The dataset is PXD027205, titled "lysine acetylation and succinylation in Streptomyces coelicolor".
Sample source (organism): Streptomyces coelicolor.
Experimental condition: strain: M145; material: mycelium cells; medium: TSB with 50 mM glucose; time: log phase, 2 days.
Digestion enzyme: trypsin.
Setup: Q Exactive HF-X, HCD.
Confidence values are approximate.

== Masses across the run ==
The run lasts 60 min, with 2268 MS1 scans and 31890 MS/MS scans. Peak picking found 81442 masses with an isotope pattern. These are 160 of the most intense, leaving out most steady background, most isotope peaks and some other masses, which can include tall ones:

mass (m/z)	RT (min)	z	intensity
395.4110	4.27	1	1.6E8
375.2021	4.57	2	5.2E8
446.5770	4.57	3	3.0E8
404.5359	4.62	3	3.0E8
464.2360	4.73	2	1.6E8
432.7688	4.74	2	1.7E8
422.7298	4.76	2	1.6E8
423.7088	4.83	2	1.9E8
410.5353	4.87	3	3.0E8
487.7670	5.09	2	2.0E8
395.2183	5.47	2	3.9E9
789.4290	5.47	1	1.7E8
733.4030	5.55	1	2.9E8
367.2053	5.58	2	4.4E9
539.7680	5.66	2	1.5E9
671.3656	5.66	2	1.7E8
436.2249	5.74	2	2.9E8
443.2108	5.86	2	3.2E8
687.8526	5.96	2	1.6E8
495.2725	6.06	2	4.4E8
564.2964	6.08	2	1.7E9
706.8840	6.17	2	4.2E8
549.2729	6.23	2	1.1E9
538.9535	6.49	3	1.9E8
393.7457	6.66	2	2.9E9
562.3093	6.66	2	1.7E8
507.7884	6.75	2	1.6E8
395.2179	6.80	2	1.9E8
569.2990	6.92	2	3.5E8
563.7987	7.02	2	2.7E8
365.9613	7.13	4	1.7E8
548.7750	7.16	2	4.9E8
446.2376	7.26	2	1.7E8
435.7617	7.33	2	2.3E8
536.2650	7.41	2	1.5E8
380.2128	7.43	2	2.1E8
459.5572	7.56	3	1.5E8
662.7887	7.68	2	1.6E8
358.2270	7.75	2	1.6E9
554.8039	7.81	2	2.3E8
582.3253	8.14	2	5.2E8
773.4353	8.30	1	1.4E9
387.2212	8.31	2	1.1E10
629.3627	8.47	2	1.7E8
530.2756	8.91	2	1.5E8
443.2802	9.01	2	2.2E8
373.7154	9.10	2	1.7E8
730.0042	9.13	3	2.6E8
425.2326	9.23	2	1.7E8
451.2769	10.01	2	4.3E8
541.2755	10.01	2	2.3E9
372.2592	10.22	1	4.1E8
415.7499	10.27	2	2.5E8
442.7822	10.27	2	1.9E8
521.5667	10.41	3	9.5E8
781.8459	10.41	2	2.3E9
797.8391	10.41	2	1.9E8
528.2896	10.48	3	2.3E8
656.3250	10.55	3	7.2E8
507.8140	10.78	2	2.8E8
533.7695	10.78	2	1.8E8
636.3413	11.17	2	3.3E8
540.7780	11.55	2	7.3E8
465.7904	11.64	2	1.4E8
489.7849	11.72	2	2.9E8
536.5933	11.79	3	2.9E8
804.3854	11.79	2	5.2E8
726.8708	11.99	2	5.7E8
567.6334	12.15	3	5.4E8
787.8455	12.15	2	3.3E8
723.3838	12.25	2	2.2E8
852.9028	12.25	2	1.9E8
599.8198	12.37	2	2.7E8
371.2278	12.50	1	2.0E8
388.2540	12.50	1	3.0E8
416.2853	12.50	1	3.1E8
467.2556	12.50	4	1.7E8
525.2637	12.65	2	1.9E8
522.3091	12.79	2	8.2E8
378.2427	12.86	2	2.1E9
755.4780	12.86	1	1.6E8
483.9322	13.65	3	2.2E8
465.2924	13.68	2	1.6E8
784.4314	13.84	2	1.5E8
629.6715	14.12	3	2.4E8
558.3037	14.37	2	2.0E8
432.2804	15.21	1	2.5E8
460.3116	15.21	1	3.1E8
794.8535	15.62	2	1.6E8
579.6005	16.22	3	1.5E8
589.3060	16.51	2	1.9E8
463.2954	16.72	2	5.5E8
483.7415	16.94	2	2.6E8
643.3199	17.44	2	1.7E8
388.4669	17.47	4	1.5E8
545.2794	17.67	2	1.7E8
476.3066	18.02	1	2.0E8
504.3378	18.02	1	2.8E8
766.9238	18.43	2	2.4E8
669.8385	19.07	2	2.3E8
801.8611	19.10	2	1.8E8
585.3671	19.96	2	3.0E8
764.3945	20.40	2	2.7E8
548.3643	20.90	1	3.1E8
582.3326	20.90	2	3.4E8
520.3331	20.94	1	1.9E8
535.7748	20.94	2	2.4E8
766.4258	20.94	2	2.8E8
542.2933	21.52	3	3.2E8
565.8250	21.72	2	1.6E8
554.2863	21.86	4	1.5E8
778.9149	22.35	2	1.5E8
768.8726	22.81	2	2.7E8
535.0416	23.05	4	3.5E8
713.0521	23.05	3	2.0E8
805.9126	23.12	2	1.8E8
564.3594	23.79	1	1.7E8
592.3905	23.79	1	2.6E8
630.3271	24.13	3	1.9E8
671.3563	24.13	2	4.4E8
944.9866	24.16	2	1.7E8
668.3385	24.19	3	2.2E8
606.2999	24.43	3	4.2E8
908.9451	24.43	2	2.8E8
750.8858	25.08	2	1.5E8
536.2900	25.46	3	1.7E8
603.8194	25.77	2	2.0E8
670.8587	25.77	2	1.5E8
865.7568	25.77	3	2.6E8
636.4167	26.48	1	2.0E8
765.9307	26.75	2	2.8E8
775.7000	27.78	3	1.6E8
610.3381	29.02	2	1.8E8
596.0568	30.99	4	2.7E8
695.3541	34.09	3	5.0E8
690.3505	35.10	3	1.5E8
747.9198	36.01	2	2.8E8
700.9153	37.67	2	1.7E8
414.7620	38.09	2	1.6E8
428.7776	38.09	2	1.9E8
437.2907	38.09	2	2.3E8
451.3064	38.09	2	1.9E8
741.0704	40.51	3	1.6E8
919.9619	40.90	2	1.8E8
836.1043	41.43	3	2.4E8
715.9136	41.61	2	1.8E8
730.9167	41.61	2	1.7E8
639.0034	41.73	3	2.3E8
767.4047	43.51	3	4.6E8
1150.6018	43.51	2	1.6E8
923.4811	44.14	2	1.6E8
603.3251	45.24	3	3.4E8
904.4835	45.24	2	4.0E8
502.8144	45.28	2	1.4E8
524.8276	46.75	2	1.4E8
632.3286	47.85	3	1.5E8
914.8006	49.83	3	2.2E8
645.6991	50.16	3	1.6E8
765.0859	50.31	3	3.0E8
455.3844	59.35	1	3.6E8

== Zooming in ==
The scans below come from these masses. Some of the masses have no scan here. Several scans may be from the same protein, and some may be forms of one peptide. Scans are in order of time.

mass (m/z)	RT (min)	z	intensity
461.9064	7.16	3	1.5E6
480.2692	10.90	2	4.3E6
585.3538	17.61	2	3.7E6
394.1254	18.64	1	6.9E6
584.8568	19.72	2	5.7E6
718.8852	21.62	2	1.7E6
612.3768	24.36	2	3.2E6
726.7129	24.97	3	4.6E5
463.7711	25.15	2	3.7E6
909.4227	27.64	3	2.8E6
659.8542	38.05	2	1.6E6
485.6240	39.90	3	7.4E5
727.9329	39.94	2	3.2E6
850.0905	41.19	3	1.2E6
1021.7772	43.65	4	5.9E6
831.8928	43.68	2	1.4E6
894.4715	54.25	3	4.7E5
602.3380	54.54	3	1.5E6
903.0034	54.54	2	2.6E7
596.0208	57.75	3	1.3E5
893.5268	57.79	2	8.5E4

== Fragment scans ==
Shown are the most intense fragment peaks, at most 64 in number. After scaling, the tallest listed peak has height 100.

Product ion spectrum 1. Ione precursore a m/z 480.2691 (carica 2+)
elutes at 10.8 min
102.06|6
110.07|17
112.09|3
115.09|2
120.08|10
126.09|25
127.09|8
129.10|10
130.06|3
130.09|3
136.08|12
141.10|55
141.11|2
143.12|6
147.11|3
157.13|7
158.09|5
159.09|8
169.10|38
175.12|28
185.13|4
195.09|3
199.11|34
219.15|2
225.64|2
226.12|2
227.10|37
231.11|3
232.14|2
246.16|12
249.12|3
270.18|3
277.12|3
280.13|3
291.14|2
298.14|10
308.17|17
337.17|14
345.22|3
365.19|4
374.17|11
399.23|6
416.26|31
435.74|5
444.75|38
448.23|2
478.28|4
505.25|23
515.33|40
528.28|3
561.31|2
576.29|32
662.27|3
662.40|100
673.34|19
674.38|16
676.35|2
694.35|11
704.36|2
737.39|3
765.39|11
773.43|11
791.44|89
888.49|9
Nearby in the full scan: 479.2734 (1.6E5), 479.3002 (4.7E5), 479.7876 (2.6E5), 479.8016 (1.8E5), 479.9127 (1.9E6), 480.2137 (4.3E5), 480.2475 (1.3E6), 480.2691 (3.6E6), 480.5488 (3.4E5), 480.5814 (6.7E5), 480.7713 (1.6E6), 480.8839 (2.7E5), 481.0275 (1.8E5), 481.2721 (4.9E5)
Ions assigned: y1 +R at 175.12, y2 +A at 246.16, y3 +K(ac) at 416.26, y4 +V at 515.33, y5 +F at 662.40, y6 +E at 791.44, y7 +P at 888.49, y7 2+ at 444.75, b2 +AP at 169.10, b3 +E at 298.14, y1-NH3 at 158.09, y3-NH3 at 399.23, y6-H2O at 773.43, y7-H2O 2+ at 435.74, b3-H2O at 280.13, a2 at 141.10, int(PE-CO) at 199.11, int(PE) at 227.10, int(EF-CO) at 249.12, int(VK(ac)) at 270.18, int(EF) at 277.12, int(PEF) at 374.17, immonium E at 102.06, immonium R-NH3 at 112.09, immonium F at 120.08, immonium K(ac)-NH3 at 126.09, immonium K(ac) at 143.12
Peptide: APEFVK(ac)AR
ID confidence: high, 99%
Protein: Membrane protein (SCO1540, Q9L269)

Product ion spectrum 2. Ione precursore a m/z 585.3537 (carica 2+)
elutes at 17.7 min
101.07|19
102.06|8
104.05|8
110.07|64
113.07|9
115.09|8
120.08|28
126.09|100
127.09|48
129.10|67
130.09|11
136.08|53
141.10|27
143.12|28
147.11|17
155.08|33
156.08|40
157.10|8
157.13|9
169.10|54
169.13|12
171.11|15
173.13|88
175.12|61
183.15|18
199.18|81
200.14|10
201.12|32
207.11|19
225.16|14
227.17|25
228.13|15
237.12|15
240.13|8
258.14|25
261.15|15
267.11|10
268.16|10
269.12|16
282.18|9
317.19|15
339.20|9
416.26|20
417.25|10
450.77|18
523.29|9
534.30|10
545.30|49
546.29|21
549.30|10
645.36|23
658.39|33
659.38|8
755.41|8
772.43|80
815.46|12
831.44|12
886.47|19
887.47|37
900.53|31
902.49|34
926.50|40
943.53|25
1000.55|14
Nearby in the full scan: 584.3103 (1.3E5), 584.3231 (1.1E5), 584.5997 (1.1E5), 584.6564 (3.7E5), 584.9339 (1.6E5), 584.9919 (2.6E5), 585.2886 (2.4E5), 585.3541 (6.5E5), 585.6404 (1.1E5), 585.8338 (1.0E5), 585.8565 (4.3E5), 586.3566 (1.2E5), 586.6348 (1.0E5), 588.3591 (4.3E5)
Ions assigned: y1 +R at 175.12, y3 +AA at 317.19, y4 +V at 416.26, y5 +E at 545.30, y6 +I at 658.39, y7 +N at 772.43, y8 +K(carb) at 943.53, b2 +LI at 227.17, y7-NH3 at 755.41, y8-NH3 at 926.50, a2 at 199.18, immonium E at 102.06
Peptide: LIK(carb)NIEVAAR
ID confidence: fairly high, 90%
Protein: Probable transcriptional regulatory protein SCO1521 (SCO1521, Q9L288)

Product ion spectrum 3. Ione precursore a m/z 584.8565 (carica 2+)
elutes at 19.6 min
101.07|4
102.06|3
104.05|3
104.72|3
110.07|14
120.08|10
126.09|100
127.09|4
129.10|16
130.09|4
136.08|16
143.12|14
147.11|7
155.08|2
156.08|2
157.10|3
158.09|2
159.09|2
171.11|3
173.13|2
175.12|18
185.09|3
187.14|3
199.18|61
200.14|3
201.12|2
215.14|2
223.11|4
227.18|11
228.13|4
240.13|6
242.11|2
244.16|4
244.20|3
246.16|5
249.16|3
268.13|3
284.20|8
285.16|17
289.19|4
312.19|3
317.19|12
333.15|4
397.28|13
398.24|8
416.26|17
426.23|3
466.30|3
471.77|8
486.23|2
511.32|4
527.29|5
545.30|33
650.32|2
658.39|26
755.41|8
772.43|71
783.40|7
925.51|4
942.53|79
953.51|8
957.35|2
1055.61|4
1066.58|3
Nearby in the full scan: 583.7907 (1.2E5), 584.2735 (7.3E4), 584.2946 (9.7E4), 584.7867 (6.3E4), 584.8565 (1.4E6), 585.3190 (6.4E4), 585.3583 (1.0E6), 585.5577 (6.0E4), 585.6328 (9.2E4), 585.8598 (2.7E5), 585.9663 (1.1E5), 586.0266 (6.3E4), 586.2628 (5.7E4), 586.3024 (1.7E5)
Against scan 2, the neutral mass is about 0.99 Da lighter. The peaks in common include that scan's b2, y1, y3, y4, y5, y6 and y7. Moved by the same mass: scan 2's y8 to 942.53.
Ions assigned: y1 +R at 175.12, y2 +A at 246.16, y3 +A at 317.19, y4 +V at 416.26, y5 +E at 545.30, y6 +I at 658.39, y7 +N at 772.43, y8 +K(ac) at 942.53, y8 2+ at 471.77, y9 +I at 1055.61, b2 +LI at 227.18, b3 +K(ac) at 397.28, b4 +N at 511.32, y1-NH3 at 158.09, y5-H2O at 527.29, y7-NH3 at 755.41, y8-NH3 at 925.51, a2 at 199.18, int(VA) at 171.11, int(NI-CO) at 200.14, int(NI) at 228.13, int(IK(ac)) at 284.20, int(K(ac)N) at 285.16, int(IK(ac)N) at 398.24, immonium E at 102.06, immonium K(ac)-NH3 at 126.09, immonium K(ac) at 143.12
Peptide: LIK(ac)NIEVAAR
ID confidence: high, 99%
Protein: Probable transcriptional regulatory protein SCO1521 (SCO1521, Q9L288)

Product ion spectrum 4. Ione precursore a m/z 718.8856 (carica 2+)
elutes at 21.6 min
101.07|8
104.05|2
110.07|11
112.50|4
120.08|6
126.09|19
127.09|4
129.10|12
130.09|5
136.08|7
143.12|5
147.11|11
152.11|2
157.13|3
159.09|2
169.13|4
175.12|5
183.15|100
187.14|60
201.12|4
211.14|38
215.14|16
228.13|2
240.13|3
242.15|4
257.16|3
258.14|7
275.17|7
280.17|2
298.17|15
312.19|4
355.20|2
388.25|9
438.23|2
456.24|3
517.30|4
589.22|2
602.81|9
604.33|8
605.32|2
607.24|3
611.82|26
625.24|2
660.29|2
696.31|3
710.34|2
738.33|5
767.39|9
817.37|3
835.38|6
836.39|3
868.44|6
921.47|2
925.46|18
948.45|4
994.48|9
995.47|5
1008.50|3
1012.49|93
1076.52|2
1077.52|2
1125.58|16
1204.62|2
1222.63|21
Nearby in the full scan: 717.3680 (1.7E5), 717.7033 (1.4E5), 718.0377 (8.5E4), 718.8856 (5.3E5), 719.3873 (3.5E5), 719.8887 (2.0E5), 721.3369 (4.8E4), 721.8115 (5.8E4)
Ions assigned: y1 +K at 147.11, y2 +Q at 275.17, y3 +L at 388.25, y4 +E at 517.30, y5 +S at 604.33, y6 +Y at 767.39, y7 +T at 868.44, y8 +G at 925.46, y9 +S at 1012.49, y10 +I at 1125.58, y11 +P at 1222.63, y11 2+ at 611.82, b2 +TL at 215.14, b3 +P at 312.19, y1-H2O at 129.10, y1-NH3 at 130.09, y2-H2O at 257.16, y2-NH3 at 258.14, y9-H2O at 994.48, y9-NH3 at 995.47, y11-H2O at 1204.62, y11-H2O 2+ at 602.81, a2 at 187.14, int(LP-CO) at 183.15, int(IS) at 201.12, int(LP) at 211.14, int(LQ) at 242.15, int(PIS-H2O) at 280.17, int(PIS) at 298.17, int(PISG) at 355.20, int(PISGT) at 456.24, immonium Q at 101.07, immonium Y at 136.08
Peptide: TLPISGTYSELQK
ID confidence: high, 99%
Protein: Xaa-Pro aminopeptidase 1 (pepPI, P0A3Z1)

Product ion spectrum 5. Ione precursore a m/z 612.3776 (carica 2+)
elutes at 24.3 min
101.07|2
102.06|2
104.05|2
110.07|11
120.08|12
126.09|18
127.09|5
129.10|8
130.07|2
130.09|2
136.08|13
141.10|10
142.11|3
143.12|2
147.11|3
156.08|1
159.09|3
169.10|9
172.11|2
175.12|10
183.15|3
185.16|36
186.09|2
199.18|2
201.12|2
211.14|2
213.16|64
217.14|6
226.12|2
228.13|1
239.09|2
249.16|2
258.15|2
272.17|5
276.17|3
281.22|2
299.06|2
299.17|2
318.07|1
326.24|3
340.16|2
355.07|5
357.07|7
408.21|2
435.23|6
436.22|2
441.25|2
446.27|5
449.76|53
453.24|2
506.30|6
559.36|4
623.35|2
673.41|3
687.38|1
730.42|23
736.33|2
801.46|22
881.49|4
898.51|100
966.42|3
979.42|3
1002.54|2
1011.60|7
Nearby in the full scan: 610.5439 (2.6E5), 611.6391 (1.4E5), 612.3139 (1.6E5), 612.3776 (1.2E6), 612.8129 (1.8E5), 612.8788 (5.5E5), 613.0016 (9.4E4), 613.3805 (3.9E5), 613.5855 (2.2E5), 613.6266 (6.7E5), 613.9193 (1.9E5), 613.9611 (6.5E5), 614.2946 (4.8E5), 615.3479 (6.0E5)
Ions assigned: y1 +R at 175.12, y2 +T at 276.17, y3 +K(ac) at 446.27, y4 +L at 559.36, y6 +GN at 730.42, y7 +A at 801.46, y8 +P at 898.51, y8 2+ at 449.76, y9 +I at 1011.60, y9 2+ at 506.30, b2 +LV at 213.16, b3 +I at 326.24, y8-NH3 at 881.49, y8-NH3 2+ at 441.25, a2 at 185.16, int(PA-CO) at 141.10, int(PA) at 169.10, int(IP-CO) at 183.15, int(IP) at 211.14, int(PAG) at 226.12, int(NL) at 228.13, int(PAGN) at 340.16, int(PAGNL) at 453.24, int(PAGNLK(ac)) at 623.35, immonium K(ac)-NH3 at 126.09, immonium K(ac) at 143.12
Peptide: LVIPAGNLK(ac)TR
ID confidence: high, 99%
Protein: Xaa-Pro aminopeptidase 1 (pepPI, P0A3Z1)

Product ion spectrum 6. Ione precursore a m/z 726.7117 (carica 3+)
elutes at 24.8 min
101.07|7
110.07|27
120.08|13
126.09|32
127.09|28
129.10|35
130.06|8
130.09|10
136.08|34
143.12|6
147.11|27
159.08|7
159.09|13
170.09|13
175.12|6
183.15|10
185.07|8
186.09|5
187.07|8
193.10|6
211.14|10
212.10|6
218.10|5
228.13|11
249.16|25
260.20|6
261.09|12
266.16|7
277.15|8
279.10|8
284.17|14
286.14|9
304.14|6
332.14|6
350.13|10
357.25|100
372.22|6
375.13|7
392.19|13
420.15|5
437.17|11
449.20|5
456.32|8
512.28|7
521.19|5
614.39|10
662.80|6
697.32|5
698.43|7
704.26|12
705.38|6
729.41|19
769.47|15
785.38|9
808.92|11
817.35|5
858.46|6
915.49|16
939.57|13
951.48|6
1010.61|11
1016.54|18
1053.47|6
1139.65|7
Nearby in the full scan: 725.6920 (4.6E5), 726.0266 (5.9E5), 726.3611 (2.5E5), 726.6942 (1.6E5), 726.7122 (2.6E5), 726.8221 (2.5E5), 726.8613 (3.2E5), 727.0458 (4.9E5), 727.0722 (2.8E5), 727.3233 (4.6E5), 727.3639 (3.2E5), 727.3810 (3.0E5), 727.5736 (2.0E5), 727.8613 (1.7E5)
Ions assigned: y1 +K at 147.11, y4 +PGA at 372.22, y7 +AVR at 698.43, y8 +A at 769.47, y10 +GI at 939.57, y11 +A at 1010.61, y12 +E at 1139.65, y16 2+ at 808.92, y17 2+ +V at 858.46, y19 2+ +DA at 951.48, b2 +IY at 277.15, b3 +D at 392.19, y1-H2O at 129.10, y1-NH3 at 130.09, a2 at 249.16, int(DAV) at 286.14, int(YDA) at 350.13, int(YDAV) at 449.20, immonium Q at 101.07, immonium Y at 136.08
Peptide: IYDAVYDAQEAGIAAVRPGAK
ID confidence: high, 99%
Protein: Xaa-Pro aminopeptidase 1 (pepPI, P0A3Z1)

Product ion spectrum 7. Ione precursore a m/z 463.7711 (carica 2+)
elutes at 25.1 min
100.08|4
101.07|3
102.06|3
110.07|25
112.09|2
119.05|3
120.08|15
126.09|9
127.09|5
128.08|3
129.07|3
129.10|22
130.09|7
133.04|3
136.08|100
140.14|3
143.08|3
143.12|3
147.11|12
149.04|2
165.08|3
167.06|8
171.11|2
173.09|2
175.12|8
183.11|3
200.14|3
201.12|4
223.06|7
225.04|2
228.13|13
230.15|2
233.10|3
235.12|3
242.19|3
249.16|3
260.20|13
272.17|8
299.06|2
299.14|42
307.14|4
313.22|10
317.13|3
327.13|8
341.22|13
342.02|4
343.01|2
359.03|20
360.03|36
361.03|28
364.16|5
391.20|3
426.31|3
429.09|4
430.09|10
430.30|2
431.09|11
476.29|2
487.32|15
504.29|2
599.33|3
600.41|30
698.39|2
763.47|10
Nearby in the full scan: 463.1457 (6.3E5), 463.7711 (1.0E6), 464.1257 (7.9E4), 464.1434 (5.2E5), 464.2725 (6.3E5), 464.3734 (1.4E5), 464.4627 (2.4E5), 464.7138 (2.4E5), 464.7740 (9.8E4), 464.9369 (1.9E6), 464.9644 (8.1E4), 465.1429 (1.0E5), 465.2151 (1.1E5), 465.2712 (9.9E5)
Ions assigned: y1 +K at 147.11, y2 +L at 260.20, y4 +GI at 430.30, y5 +G at 487.32, y6 +I at 600.41, y7 +Y at 763.47, b2 +YY at 327.13, y1-H2O at 129.10, y1-NH3 at 130.09, y2-H2O at 242.19, a2 at 299.14, int(IG-CO) at 143.12, int(IG) at 171.11, int(IGG) at 228.13, int(IGGI) at 341.22, int(YIGG) at 391.20, immonium Y at 136.08
Peptide: YYIGGILK
ID confidence: high, 99%
Protein: Glutamine synthetase (glnA, P15106)

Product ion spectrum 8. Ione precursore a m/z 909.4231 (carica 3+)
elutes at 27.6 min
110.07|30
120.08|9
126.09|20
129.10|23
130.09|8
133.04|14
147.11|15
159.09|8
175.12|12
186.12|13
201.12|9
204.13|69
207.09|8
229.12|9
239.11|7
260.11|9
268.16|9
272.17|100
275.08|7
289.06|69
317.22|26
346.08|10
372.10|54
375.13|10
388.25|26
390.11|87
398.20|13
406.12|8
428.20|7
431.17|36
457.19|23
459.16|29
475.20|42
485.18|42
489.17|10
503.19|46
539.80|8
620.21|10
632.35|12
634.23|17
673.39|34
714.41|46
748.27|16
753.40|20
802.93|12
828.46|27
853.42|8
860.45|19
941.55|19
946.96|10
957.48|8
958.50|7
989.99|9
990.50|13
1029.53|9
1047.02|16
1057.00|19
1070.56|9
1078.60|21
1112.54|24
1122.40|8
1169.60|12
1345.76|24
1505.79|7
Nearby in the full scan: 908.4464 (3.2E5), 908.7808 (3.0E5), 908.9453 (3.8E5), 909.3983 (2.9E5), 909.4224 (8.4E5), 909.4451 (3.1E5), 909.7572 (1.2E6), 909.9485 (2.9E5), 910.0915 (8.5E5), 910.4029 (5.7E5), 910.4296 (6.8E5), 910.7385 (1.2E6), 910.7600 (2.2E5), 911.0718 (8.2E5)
Ions assigned: y1 +R at 175.12, y17 2+ at 946.96, y19 2+ +GY at 1057.00, b2 +VE at 229.12, a2 at 201.12, immonium H at 110.07, immonium C(cam) at 133.04, immonium W at 159.09
Peptide: VEGNDVGYGSIC(cam)AAGPHAC(cam)TLHWVR
ID confidence: low, 55%
Protein: Xaa-Pro aminopeptidase 1 (pepPI, P0A3Z1), if the peptide is right

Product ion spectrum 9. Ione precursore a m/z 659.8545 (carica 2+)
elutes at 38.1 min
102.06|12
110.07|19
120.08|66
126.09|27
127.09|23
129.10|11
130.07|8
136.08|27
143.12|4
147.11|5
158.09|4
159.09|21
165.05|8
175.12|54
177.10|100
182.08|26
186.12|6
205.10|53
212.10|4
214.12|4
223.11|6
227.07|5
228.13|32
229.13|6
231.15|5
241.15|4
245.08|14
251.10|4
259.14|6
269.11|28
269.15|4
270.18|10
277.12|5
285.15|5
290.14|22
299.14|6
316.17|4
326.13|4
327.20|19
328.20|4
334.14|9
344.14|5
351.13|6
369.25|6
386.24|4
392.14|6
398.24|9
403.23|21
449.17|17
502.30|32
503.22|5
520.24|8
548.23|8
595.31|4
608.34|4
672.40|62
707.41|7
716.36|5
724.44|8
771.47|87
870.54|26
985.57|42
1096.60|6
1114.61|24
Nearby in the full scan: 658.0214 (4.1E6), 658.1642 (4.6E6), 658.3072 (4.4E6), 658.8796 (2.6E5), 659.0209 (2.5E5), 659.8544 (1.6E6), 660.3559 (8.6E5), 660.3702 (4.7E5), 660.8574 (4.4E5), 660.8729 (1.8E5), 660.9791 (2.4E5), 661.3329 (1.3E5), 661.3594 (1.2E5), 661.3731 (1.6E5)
Ions assigned: y1 +R at 175.12, y2 +D at 290.14, y3 +L at 403.23, y4 +V at 502.30, y5 +K(ac) at 672.40, y6 +V at 771.47, y6 2+ at 386.24, y7 +V at 870.54, y8 +D at 985.57, y9 +E at 1114.61, b2 +GF at 205.10, b3 +E at 334.14, b4 +D at 449.17, y1-NH3 at 158.09, y9-H2O at 1096.60, a2 at 177.10, int(ED-H2O) at 227.07, int(ED) at 245.08, int(VK(ac)) at 270.18, int(FE) at 277.12, int(EDV-H2O) at 326.13, int(EDV) at 344.14, int(VVK(ac)) at 369.25, int(FED) at 392.14, immonium E at 102.06, immonium F at 120.08, immonium K(ac)-NH3 at 126.09, immonium K(ac) at 143.12
Peptide: GFEDVVK(ac)VLDR
ID confidence: high, 99%
Protein: Xaa-Pro aminopeptidase 1 (pepPI, P0A3Z1)

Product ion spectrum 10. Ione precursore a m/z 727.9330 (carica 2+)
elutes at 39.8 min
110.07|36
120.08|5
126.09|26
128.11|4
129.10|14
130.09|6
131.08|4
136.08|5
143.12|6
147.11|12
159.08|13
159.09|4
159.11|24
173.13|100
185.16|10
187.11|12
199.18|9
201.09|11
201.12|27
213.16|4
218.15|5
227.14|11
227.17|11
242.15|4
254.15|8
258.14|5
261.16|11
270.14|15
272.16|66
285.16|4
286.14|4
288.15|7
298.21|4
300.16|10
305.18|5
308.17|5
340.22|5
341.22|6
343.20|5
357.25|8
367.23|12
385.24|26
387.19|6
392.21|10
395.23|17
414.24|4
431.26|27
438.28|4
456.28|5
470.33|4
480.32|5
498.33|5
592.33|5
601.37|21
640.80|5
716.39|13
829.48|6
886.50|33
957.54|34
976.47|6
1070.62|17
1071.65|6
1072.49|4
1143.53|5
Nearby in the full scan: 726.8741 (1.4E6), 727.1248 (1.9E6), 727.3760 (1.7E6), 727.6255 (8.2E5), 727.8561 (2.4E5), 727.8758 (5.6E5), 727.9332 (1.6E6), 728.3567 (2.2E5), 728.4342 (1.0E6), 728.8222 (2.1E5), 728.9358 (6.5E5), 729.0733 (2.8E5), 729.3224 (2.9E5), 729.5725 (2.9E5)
Ions assigned: y1 +K at 147.11, y2 +N at 261.16, y3 +K(ac) at 431.26, y5 +GI at 601.37, y6 +D at 716.39, y7 +L at 829.48, y8 +G at 886.50, y9 +A at 957.54, y10 +L at 1070.62, b2 +SA at 159.08, b3 +L at 272.16, b4 +L at 385.24, b5 +L at 498.33, y1-H2O at 129.10, y1-NH3 at 130.09, b3-H2O at 254.15, b4-H2O at 367.23, b5-H2O at 480.32, a2 at 131.08, a4 at 357.25, a5 at 470.33, int(LAG) at 242.15, int(GLD) at 286.14, int(ALL) at 298.21, int(GIK(ac)) at 341.22, immonium K(ac)-NH3 at 126.09, immonium K(ac) at 143.12
Peptide: SALLLAGLDGIK(ac)NK
ID confidence: high, 99%
Protein: Glutamine synthetase (glnA, P15106)

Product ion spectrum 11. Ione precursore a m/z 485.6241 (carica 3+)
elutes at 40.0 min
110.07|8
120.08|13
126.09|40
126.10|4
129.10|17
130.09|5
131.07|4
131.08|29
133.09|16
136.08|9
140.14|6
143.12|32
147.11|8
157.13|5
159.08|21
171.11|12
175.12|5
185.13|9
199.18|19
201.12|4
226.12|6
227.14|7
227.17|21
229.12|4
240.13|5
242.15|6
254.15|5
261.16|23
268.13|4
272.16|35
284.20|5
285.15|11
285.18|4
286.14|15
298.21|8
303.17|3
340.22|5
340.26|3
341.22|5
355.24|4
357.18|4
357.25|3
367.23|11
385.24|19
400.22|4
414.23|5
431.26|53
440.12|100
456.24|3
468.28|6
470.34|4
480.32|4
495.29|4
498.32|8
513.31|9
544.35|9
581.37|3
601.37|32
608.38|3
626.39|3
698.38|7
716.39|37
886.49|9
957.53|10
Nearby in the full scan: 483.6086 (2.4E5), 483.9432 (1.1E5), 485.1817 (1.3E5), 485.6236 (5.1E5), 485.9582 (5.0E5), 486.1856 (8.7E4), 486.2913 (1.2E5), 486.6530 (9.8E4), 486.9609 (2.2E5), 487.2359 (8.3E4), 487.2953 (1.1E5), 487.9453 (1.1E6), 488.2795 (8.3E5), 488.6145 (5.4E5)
The same neutral mass as scan 10, in a different charge state and at about the same time. Shared peaks include that scan's b5, y1, y2, y3, y5, y6, y8 and y9.
Ions assigned: y1 +K at 147.11, y2 +N at 261.16, y2 2+ at 131.08, y3 +K(ac) at 431.26, y4 +I at 544.35, y5 +G at 601.37, y6 +D at 716.39, y8 +GL at 886.49, y9 +A at 957.53, b2 +SA at 159.08, b3 +L at 272.16, b4 +L at 385.24, b5 +L at 498.32, b7 +AG at 626.39, y1-H2O at 129.10, y1-NH3 at 130.09, y3-NH3 at 414.23, y6-H2O at 698.38, b3-H2O at 254.15, b4-H2O at 367.23, b5-H2O at 480.32, a4 at 357.25, a5 at 470.34, int(AL-CO) at 157.13, int(GL) at 171.11, int(AL) at 185.13, int(LL-CO) at 199.18, int(LD-CO) at 201.12, int(LL) at 227.17, int(LD) at 229.12, int(LAG) at 242.15, int(IK(ac)) at 284.20, int(K(ac)N) at 285.15, int(GLD) at 286.14, int(ALL) at 298.21, int(GIK(ac)) at 341.22, int(LLAG) at 355.24, int(AGLD) at 357.18, immonium K(ac)-NH3 at 126.09, immonium K(ac) at 143.12
Peptide: SALLLAGLDGIK(ac)NK
ID confidence: high, 99%
Protein: Glutamine synthetase (glnA, P15106)

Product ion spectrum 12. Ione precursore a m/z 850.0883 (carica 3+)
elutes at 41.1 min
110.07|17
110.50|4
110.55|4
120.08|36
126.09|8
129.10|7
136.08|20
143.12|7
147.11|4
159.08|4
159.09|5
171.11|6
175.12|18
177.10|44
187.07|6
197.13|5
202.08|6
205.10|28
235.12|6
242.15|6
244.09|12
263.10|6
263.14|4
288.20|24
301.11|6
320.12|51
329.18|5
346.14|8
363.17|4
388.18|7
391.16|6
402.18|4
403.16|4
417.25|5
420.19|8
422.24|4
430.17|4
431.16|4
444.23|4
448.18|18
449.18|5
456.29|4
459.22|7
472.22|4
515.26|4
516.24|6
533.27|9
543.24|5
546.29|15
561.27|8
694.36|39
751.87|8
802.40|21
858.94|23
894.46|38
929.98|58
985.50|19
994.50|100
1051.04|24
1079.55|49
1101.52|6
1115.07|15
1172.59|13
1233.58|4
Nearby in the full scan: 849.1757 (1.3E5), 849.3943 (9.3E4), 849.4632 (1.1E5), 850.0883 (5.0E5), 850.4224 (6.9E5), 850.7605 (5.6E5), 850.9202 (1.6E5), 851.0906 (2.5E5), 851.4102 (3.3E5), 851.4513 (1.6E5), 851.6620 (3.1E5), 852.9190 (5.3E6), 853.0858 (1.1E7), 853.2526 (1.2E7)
Ions assigned: y1 +R at 175.12, y2 +L at 288.20, y3 +E at 417.25, y4 +E at 546.29, y11 2+ at 694.36, y12 2+ +D at 751.87, y13 2+ +T at 802.40, y14 2+ +L at 858.94, y15 2+ +A at 894.46, y16 2+ +A at 929.98, y17 2+ +E at 994.50, y18 2+ +I at 1051.04, y19 2+ +G at 1079.55, y20 2+ +A at 1115.07, y21 2+ +D at 1172.59, b2 +GF at 205.10, b3 +D at 320.12, b4 +A at 391.16, b5 +G at 448.18, b6 +I at 561.27, y9-NH3 at 1101.52, y17-H2O 2+ at 985.50, b5-H2O at 430.17, a2 at 177.10, a4 at 363.17, a5 at 420.19, a6 at 533.27, int(DA-CO) at 159.08, int(GI) at 171.11, int(DA) at 187.07, int(AGI) at 242.15, int(DAG) at 244.09, int(FD) at 263.10, int(AERD) at 472.22, immonium F at 120.08, immonium K(ac)-NH3 at 126.09, immonium K(ac) at 143.12
Peptide: GFDAGIEAALTDK(ac)VTAERDEELR
ID confidence: high, 99%
Protein: Xaa-Pro aminopeptidase 1 (pepPI, P0A3Z1)

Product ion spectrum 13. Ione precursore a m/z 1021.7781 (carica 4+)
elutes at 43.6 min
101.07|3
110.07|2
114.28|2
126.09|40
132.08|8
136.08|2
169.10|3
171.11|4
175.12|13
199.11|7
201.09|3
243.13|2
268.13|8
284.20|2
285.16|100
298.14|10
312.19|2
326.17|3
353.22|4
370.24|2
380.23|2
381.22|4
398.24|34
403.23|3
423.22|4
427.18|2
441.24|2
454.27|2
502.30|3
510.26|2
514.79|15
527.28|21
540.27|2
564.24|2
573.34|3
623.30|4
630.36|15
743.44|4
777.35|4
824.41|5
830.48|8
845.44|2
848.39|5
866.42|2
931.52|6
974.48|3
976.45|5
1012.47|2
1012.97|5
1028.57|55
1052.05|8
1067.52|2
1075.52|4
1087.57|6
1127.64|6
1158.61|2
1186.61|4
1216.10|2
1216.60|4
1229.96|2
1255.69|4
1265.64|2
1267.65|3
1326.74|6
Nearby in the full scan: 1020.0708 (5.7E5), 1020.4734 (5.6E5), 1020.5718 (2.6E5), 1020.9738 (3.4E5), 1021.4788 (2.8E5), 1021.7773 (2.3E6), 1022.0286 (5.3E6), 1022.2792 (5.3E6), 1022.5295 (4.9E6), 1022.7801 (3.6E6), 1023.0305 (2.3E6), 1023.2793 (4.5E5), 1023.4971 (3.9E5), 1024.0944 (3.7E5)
Ions assigned: y1 +R at 175.12, y3 +LD at 403.23, y4 +V at 502.30, y5 +A at 573.34, y6 +G at 630.36, y7 +L at 743.44, y8 +S at 830.48, y9 +T at 931.52, y10 +P at 1028.57, y10 2+ at 514.79, y11 +V at 1127.64, y12 +Q at 1255.69, y13 +A at 1326.74, y20 2+ at 1052.05, y21 2+ +A at 1087.57, y33 3+ at 1186.61, b2 +NK(ac) at 285.16, b3 +I at 398.24, b4 +E at 527.28, b7 +PAE at 824.41, b2-NH3 at 268.13, b3-H2O at 380.23, b3-NH3 at 381.22, b4-NH3 at 510.26, a3 at 370.24, int(PA) at 169.10, int(VA) at 171.11, int(PT) at 199.11, int(AE) at 201.09, int(IE) at 243.13, int(K(ac)I) at 284.20, int(EPA) at 298.14, int(PID) at 326.17, int(EPAE) at 427.18, int(PIDK) at 454.27, int(PEEHA) at 564.24, int(PAEPID) at 623.30, immonium Q at 101.07, immonium H at 110.07, immonium K(ac)-NH3 at 126.09, immonium Y at 136.08
Peptide: NK(ac)IEPAEPIDKDLYELAPEEHANVAQVPTSLGAVLDR
ID confidence: high, 98%
Protein: Glutamine synthetase (glnA, P15106)

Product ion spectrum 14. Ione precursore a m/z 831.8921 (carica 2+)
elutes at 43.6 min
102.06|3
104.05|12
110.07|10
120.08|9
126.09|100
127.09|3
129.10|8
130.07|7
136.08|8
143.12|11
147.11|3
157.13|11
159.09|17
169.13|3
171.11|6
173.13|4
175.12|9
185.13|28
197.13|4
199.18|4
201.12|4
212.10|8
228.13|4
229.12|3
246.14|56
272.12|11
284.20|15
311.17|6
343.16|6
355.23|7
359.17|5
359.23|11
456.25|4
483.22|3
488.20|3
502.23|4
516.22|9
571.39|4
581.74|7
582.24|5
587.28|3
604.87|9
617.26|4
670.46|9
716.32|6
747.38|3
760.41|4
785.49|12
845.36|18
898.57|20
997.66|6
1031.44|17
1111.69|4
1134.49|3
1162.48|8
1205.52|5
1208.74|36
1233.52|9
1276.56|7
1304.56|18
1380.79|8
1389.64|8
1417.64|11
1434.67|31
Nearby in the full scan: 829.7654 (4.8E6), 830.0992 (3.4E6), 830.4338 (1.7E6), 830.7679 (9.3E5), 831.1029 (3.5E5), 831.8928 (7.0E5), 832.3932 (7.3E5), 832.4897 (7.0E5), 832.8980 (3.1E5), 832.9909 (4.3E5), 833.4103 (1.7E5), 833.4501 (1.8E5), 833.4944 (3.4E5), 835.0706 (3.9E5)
Ions assigned: y2 +K(ac)G at 246.14, y3 +L at 359.23, b3 +RSD at 359.17, b4 +E at 488.20, b5 +V at 587.28, b6 +E at 716.32, b7 +E at 845.36, b8 +W at 1031.44, b8 2+ at 516.22, b9 +M at 1162.48, b9 2+ at 581.74, b10 +A at 1233.52, b10 2+ at 617.26, b11 +A at 1304.56, b12 +L at 1417.64, y2-H2O at 228.13, y2-NH3 at 229.12, a9 at 1134.49, a10 at 1205.52, a11 at 1276.56, a12 at 1389.64, int(ALK(ac)) at 355.23, immonium E at 102.06, immonium M at 104.05, immonium K(ac)-NH3 at 126.09, immonium K(ac) at 143.12, immonium W at 159.09
Peptide: RSDEVEEWMAALK(ac)G
ID confidence: high, 99%
Protein: Xaa-Pro aminopeptidase 1 (pepPI, P0A3Z1)

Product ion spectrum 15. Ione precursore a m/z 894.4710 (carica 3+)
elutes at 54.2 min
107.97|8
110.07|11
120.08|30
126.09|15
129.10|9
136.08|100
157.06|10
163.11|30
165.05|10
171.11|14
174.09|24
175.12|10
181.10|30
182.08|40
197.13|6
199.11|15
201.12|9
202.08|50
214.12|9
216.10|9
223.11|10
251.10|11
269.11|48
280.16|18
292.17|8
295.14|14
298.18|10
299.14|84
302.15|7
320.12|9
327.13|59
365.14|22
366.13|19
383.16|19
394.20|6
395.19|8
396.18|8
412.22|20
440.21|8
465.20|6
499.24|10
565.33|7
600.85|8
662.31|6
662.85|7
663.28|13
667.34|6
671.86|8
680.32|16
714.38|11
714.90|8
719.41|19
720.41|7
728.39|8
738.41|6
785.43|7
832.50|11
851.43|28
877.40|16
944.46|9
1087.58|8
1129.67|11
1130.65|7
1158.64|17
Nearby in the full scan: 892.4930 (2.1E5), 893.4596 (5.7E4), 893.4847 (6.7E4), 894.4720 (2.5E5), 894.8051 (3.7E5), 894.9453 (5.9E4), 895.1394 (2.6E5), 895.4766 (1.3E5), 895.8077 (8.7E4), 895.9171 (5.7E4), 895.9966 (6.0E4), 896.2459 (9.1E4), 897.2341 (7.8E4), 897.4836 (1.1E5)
Ions assigned: y1 +Y at 182.08, y2 +S at 269.11, y3 +N at 383.16, y6 +PTV at 680.32, b2 +YY at 327.13, b3 +I at 440.21, b6 +GGI at 667.34, b9 +LK(ac)H at 1087.58, b10 +A at 1158.64, b12 2+ +PS at 671.86, b13 2+ +L at 728.39, y2-H2O at 251.10, y3-H2O at 365.14, y3-NH3 at 366.13, y4-NH3 at 465.20, y6-H2O at 662.31, y8-H2O at 877.40, b12-H2O 2+ at 662.85, a2 at 299.14, a3 at 412.22, int(IG) at 171.11, int(NS-CO) at 174.09, int(PT-H2O) at 181.10, int(PT) at 199.11, int(SL) at 201.12, int(NS) at 202.08, int(VN) at 214.12, int(TN) at 216.10, int(PSL-H2O) at 280.16, int(PSL) at 298.18, immonium H at 110.07, immonium F at 120.08, immonium K(ac)-NH3 at 126.09, immonium Y at 136.08
Peptide: YYIGGILK(ac)HAPSLLAFTNPTVNSY
ID confidence: fairly high, 90%
Protein: Glutamine synthetase (glnA, P15106)

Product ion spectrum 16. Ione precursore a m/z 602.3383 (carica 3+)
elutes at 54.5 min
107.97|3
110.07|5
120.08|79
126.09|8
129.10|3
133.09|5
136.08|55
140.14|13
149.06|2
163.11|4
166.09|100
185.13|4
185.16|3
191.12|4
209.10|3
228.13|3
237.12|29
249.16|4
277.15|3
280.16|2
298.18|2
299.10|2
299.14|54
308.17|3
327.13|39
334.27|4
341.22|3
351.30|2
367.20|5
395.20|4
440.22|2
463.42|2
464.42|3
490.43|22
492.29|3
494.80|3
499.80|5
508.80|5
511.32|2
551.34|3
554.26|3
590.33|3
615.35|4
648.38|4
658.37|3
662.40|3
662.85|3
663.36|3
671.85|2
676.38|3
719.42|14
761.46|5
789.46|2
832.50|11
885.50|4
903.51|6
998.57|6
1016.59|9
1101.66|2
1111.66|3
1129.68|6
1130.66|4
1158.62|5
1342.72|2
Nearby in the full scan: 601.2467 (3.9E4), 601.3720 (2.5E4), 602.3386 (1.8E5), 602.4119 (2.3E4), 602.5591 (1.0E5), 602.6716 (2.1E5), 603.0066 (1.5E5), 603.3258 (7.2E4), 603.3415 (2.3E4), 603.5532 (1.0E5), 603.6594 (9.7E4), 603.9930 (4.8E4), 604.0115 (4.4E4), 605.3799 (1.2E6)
Compared with scan 15, the neutral mass is about 876.40 Da lighter. Recurring here: scan 15's b2, b3, b10 and b12 2+.
Ions assigned: y1 +F at 166.09, y2 +A at 237.12, b2 +YY at 327.13, b3 +I at 440.22, b5 +GG at 554.26, b10 at 1158.62, b12 +PS at 1342.72, b12 2+ at 671.85, b12-H2O 2+ at 662.85, a2 at 299.14, int(LA) at 185.13, int(HA) at 209.10, int(IGG) at 228.13, int(YI-CO) at 249.16, int(YI) at 277.15, int(PSL-H2O) at 280.16, int(PSL) at 298.18, int(IGGI) at 341.22, int(LK(ac)HA) at 492.29, immonium H at 110.07, immonium F at 120.08, immonium K(ac)-NH3 at 126.09, immonium Y at 136.08, b12-H2O 2+ isotope at 663.36
Peptide: YYIGGILK(ac)HAPSLLAF
ID confidence: medium, 80%
Protein: Glutamine synthetase (glnA, P15106), if the peptide is right

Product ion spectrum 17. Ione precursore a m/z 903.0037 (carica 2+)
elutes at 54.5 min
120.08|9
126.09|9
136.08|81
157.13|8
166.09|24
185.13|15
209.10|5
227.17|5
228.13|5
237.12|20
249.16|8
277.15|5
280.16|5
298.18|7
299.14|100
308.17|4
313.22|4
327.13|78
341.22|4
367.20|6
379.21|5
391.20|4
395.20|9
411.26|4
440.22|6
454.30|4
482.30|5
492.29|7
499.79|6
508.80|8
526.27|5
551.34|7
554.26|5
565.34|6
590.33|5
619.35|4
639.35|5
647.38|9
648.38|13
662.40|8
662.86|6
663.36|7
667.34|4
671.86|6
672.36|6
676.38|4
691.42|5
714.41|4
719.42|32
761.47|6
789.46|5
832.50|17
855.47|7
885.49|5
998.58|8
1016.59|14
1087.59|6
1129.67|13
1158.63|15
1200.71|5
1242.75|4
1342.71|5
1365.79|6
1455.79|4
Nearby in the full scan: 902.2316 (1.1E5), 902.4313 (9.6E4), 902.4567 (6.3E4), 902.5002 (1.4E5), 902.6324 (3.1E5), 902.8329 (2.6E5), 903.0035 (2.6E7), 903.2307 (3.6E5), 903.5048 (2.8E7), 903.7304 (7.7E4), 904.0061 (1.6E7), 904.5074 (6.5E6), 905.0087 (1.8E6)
Compared with scan 15, this peptide measures about 876.40 Da lighter. Shared peaks include that scan's b2, b3, b6, b9, b10 and b12 2+.
Ions assigned: y1 +F at 166.09, y2 +A at 237.12, y6 at 647.38, y8 +HA at 855.47, y13 at 1365.79, b2 +YY at 327.13, b3 +I at 440.22, b5 +GG at 554.26, b6 +I at 667.34, b9 +LK(ac)H at 1087.59, b10 +A at 1158.63, b12 +PS at 1342.71, b12 2+ at 671.86, b13 +L at 1455.79, b12-H2O 2+ at 662.86, a2 at 299.14, a5 at 526.27, a6 at 639.35, int(LA-CO) at 157.13, int(LA) at 185.13, int(HA) at 209.10, int(IL) at 227.17, int(IGG) at 228.13, int(YI-CO) at 249.16, int(YI) at 277.15, int(PSL-H2O) at 280.16, int(PSL) at 298.18, int(K(ac)H) at 308.17, int(IGGI) at 341.22, int(K(ac)HA) at 379.21, int(YIGG) at 391.20, int(PSLL) at 411.26, int(GILK(ac)) at 454.30, int(PSLLA) at 482.30, int(LK(ac)HA) at 492.29, immonium F at 120.08, immonium K(ac)-NH3 at 126.09, immonium Y at 136.08, b12-H2O 2+ isotope at 663.36, b12 2+ isotope at 672.36
Peptide: YYIGGILK(ac)HAPSLLAF
ID confidence: high, 99%
Protein: Glutamine synthetase (glnA, P15106)

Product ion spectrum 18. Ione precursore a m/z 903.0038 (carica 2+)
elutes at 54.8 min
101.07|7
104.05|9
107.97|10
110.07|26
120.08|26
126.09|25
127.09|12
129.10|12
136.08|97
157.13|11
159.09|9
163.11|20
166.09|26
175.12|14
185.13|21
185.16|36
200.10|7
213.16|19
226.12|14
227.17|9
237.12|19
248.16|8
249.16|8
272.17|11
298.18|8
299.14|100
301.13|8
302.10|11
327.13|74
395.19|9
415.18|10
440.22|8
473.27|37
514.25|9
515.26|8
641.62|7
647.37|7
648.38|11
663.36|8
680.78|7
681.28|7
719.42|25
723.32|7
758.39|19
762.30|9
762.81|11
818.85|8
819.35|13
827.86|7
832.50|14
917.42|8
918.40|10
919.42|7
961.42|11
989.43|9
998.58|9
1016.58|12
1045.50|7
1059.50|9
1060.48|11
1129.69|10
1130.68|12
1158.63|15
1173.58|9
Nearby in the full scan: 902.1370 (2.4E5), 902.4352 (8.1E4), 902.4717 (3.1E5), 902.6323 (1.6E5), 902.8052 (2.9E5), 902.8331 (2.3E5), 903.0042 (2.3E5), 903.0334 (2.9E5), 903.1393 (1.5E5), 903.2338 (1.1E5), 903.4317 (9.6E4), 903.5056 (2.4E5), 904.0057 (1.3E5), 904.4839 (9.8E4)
Same precursor as scan 17 and at about the same time. Recurring here: scan 17's b2, b3, b10, y1, y2 and y6.
Ions assigned: y1 +F at 166.09, y2 +A at 237.12, y6 at 647.37, b2 +YY at 327.13, b3 +I at 440.22, b10 at 1158.63, a2 at 299.14, int(PSL) at 298.18, immonium H at 110.07, immonium F at 120.08, immonium K(ac)-NH3 at 126.09, immonium Y at 136.08
Peptide: YYIGGILK(ac)HAPSLLAF
ID confidence: low, 50%
Protein: Glutamine synthetase (glnA, P15106), if the peptide is right

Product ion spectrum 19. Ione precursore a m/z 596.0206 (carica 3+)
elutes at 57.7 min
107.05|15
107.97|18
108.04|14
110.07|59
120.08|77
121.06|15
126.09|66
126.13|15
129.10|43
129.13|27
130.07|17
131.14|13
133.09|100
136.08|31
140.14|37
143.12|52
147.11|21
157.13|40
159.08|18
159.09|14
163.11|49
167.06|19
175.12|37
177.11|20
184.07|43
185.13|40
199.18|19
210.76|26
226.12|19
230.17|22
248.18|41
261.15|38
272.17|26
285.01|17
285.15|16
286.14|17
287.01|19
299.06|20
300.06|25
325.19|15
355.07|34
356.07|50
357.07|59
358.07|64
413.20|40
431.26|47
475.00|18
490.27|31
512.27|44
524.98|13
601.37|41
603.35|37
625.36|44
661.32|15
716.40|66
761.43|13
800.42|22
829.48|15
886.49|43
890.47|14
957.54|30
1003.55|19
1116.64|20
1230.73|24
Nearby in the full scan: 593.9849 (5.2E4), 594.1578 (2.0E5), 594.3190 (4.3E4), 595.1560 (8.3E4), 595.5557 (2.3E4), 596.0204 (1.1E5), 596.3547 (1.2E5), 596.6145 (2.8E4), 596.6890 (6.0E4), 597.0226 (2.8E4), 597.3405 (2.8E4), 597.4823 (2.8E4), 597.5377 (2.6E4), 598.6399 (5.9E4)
Compared with scan 10, the neutral mass is about 331.19 Da heavier. Shared peaks include scan 10's y1, y2, y3, y5, y6, y7, y8 and y9. Shifted by that mass: that scan's b2 to 490.27 (b5 here), b3 to 603.35 (b6 here).
Ions assigned: y1 +K at 147.11, y2 +N at 261.15, y3 +K(ac) at 431.26, y5 +GI at 601.37, y6 +D at 716.40, y7 +L at 829.48, y8 +G at 886.49, y9 +A at 957.54, b2 +LA at 185.13, b5 +FSA at 490.27, b6 +L at 603.35, y1-H2O at 129.10, a2 at 157.13, int(GLD) at 286.14, immonium F at 120.08, immonium K(ac)-NH3 at 126.09, immonium K(ac) at 143.12
Peptide: LAFSALLLAGLDGIK(ac)NK
ID confidence: high, 99%
Protein: Glutamine synthetase (glnA, P15106)

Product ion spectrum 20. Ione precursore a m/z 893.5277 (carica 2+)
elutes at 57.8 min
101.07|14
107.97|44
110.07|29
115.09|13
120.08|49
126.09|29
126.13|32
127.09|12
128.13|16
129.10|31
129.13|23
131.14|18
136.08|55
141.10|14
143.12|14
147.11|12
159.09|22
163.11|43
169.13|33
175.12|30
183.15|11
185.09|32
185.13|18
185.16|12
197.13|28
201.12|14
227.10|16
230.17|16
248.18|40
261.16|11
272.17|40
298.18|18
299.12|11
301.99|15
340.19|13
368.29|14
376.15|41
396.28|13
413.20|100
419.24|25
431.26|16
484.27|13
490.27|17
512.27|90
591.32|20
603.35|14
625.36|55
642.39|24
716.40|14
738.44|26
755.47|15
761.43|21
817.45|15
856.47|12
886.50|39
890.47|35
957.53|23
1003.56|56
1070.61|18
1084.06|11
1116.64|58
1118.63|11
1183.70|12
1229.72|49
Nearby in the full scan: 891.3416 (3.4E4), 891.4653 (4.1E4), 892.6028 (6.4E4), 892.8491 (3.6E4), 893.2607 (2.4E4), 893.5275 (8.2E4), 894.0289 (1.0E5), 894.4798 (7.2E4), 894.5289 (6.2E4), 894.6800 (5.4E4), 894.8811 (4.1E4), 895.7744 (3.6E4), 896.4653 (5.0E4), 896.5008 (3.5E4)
Same neutral mass as scan 19, at another charge and at about the same time. Shared peaks include that scan's b5, b6, y1, y2, y3, y6, y8 and y9.
Ions assigned: y1 +K at 147.11, y2 +N at 261.16, y3 +K(ac) at 431.26, y6 +DGI at 716.40, y8 +GL at 886.50, y9 +A at 957.53, y10 +L at 1070.61, y11 +L at 1183.70, b2 +LA at 185.13, b5 +FSA at 490.27, b6 +L at 603.35, y1-H2O at 129.10, immonium F at 120.08, immonium K(ac)-NH3 at 126.09, immonium K(ac) at 143.12
Peptide: LAFSALLLAGLDGIK(ac)NK
ID confidence: fairly high, 90%
Protein: Glutamine synthetase (glnA, P15106)

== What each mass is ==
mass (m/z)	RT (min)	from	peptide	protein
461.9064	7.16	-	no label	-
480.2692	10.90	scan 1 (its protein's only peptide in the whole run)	APEFVK(ac)AR	Membrane protein (Q9L269) (rests on one peptide)
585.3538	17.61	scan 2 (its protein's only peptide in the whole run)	LIK(carb)NIEVAAR	SCO1521 (rests on one peptide)
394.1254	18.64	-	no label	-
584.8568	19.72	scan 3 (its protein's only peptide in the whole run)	LIK(ac)NIEVAAR	SCO1521 (rests on one peptide)
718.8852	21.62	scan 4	TLPISGTYSELQK	pepPI
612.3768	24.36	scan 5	LVIPAGNLK(ac)TR	pepPI
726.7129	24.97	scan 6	IYDAVYDAQEAGIAAVRPGAK	pepPI
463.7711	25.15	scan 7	YYIGGILK	glnA
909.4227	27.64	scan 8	VEGNDVGYGSIC(cam)AAGPHAC(cam)TLHWVR (uncertain)	pepPI, if the peptide is right
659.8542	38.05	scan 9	GFEDVVK(ac)VLDR	pepPI
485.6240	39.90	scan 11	SALLLAGLDGIK(ac)NK	glnA
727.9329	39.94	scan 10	SALLLAGLDGIK(ac)NK	glnA
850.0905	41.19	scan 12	GFDAGIEAALTDK(ac)VTAERDEELR	pepPI
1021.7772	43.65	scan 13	NK(ac)IEPAEPIDKDLYELAPEEHANVAQVPTSLGAVLDR	glnA
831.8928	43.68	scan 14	RSDEVEEWMAALK(ac)G	pepPI
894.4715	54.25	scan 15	YYIGGILK(ac)HAPSLLAFTNPTVNSY	glnA
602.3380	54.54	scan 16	YYIGGILK(ac)HAPSLLAF (uncertain)	glnA, if the peptide is right
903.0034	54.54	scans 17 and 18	YYIGGILK(ac)HAPSLLAF	glnA
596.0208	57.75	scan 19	LAFSALLLAGLDGIK(ac)NK	glnA
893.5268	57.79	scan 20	LAFSALLLAGLDGIK(ac)NK	glnA

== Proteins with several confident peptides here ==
- Scans 4, 5, 6, 9, 12 and 14: 6 peptides of Xaa-Pro aminopeptidase 1 (pepPI, P0A3Z1). These scans cover residues 79-89, 191-213, 241-251, 324-336, 338-358 and 478-491 of its 491 residues. Scan 8 may belong here too.
- Scans 7, 10, 11, 13, 15, 17, 19 and 20: 6 peptides of Glutamine synthetase (glnA, P15106). These scans cover residues 295-318 and 369-420 of its 469 residues. Scans 16 and 18 may belong here too.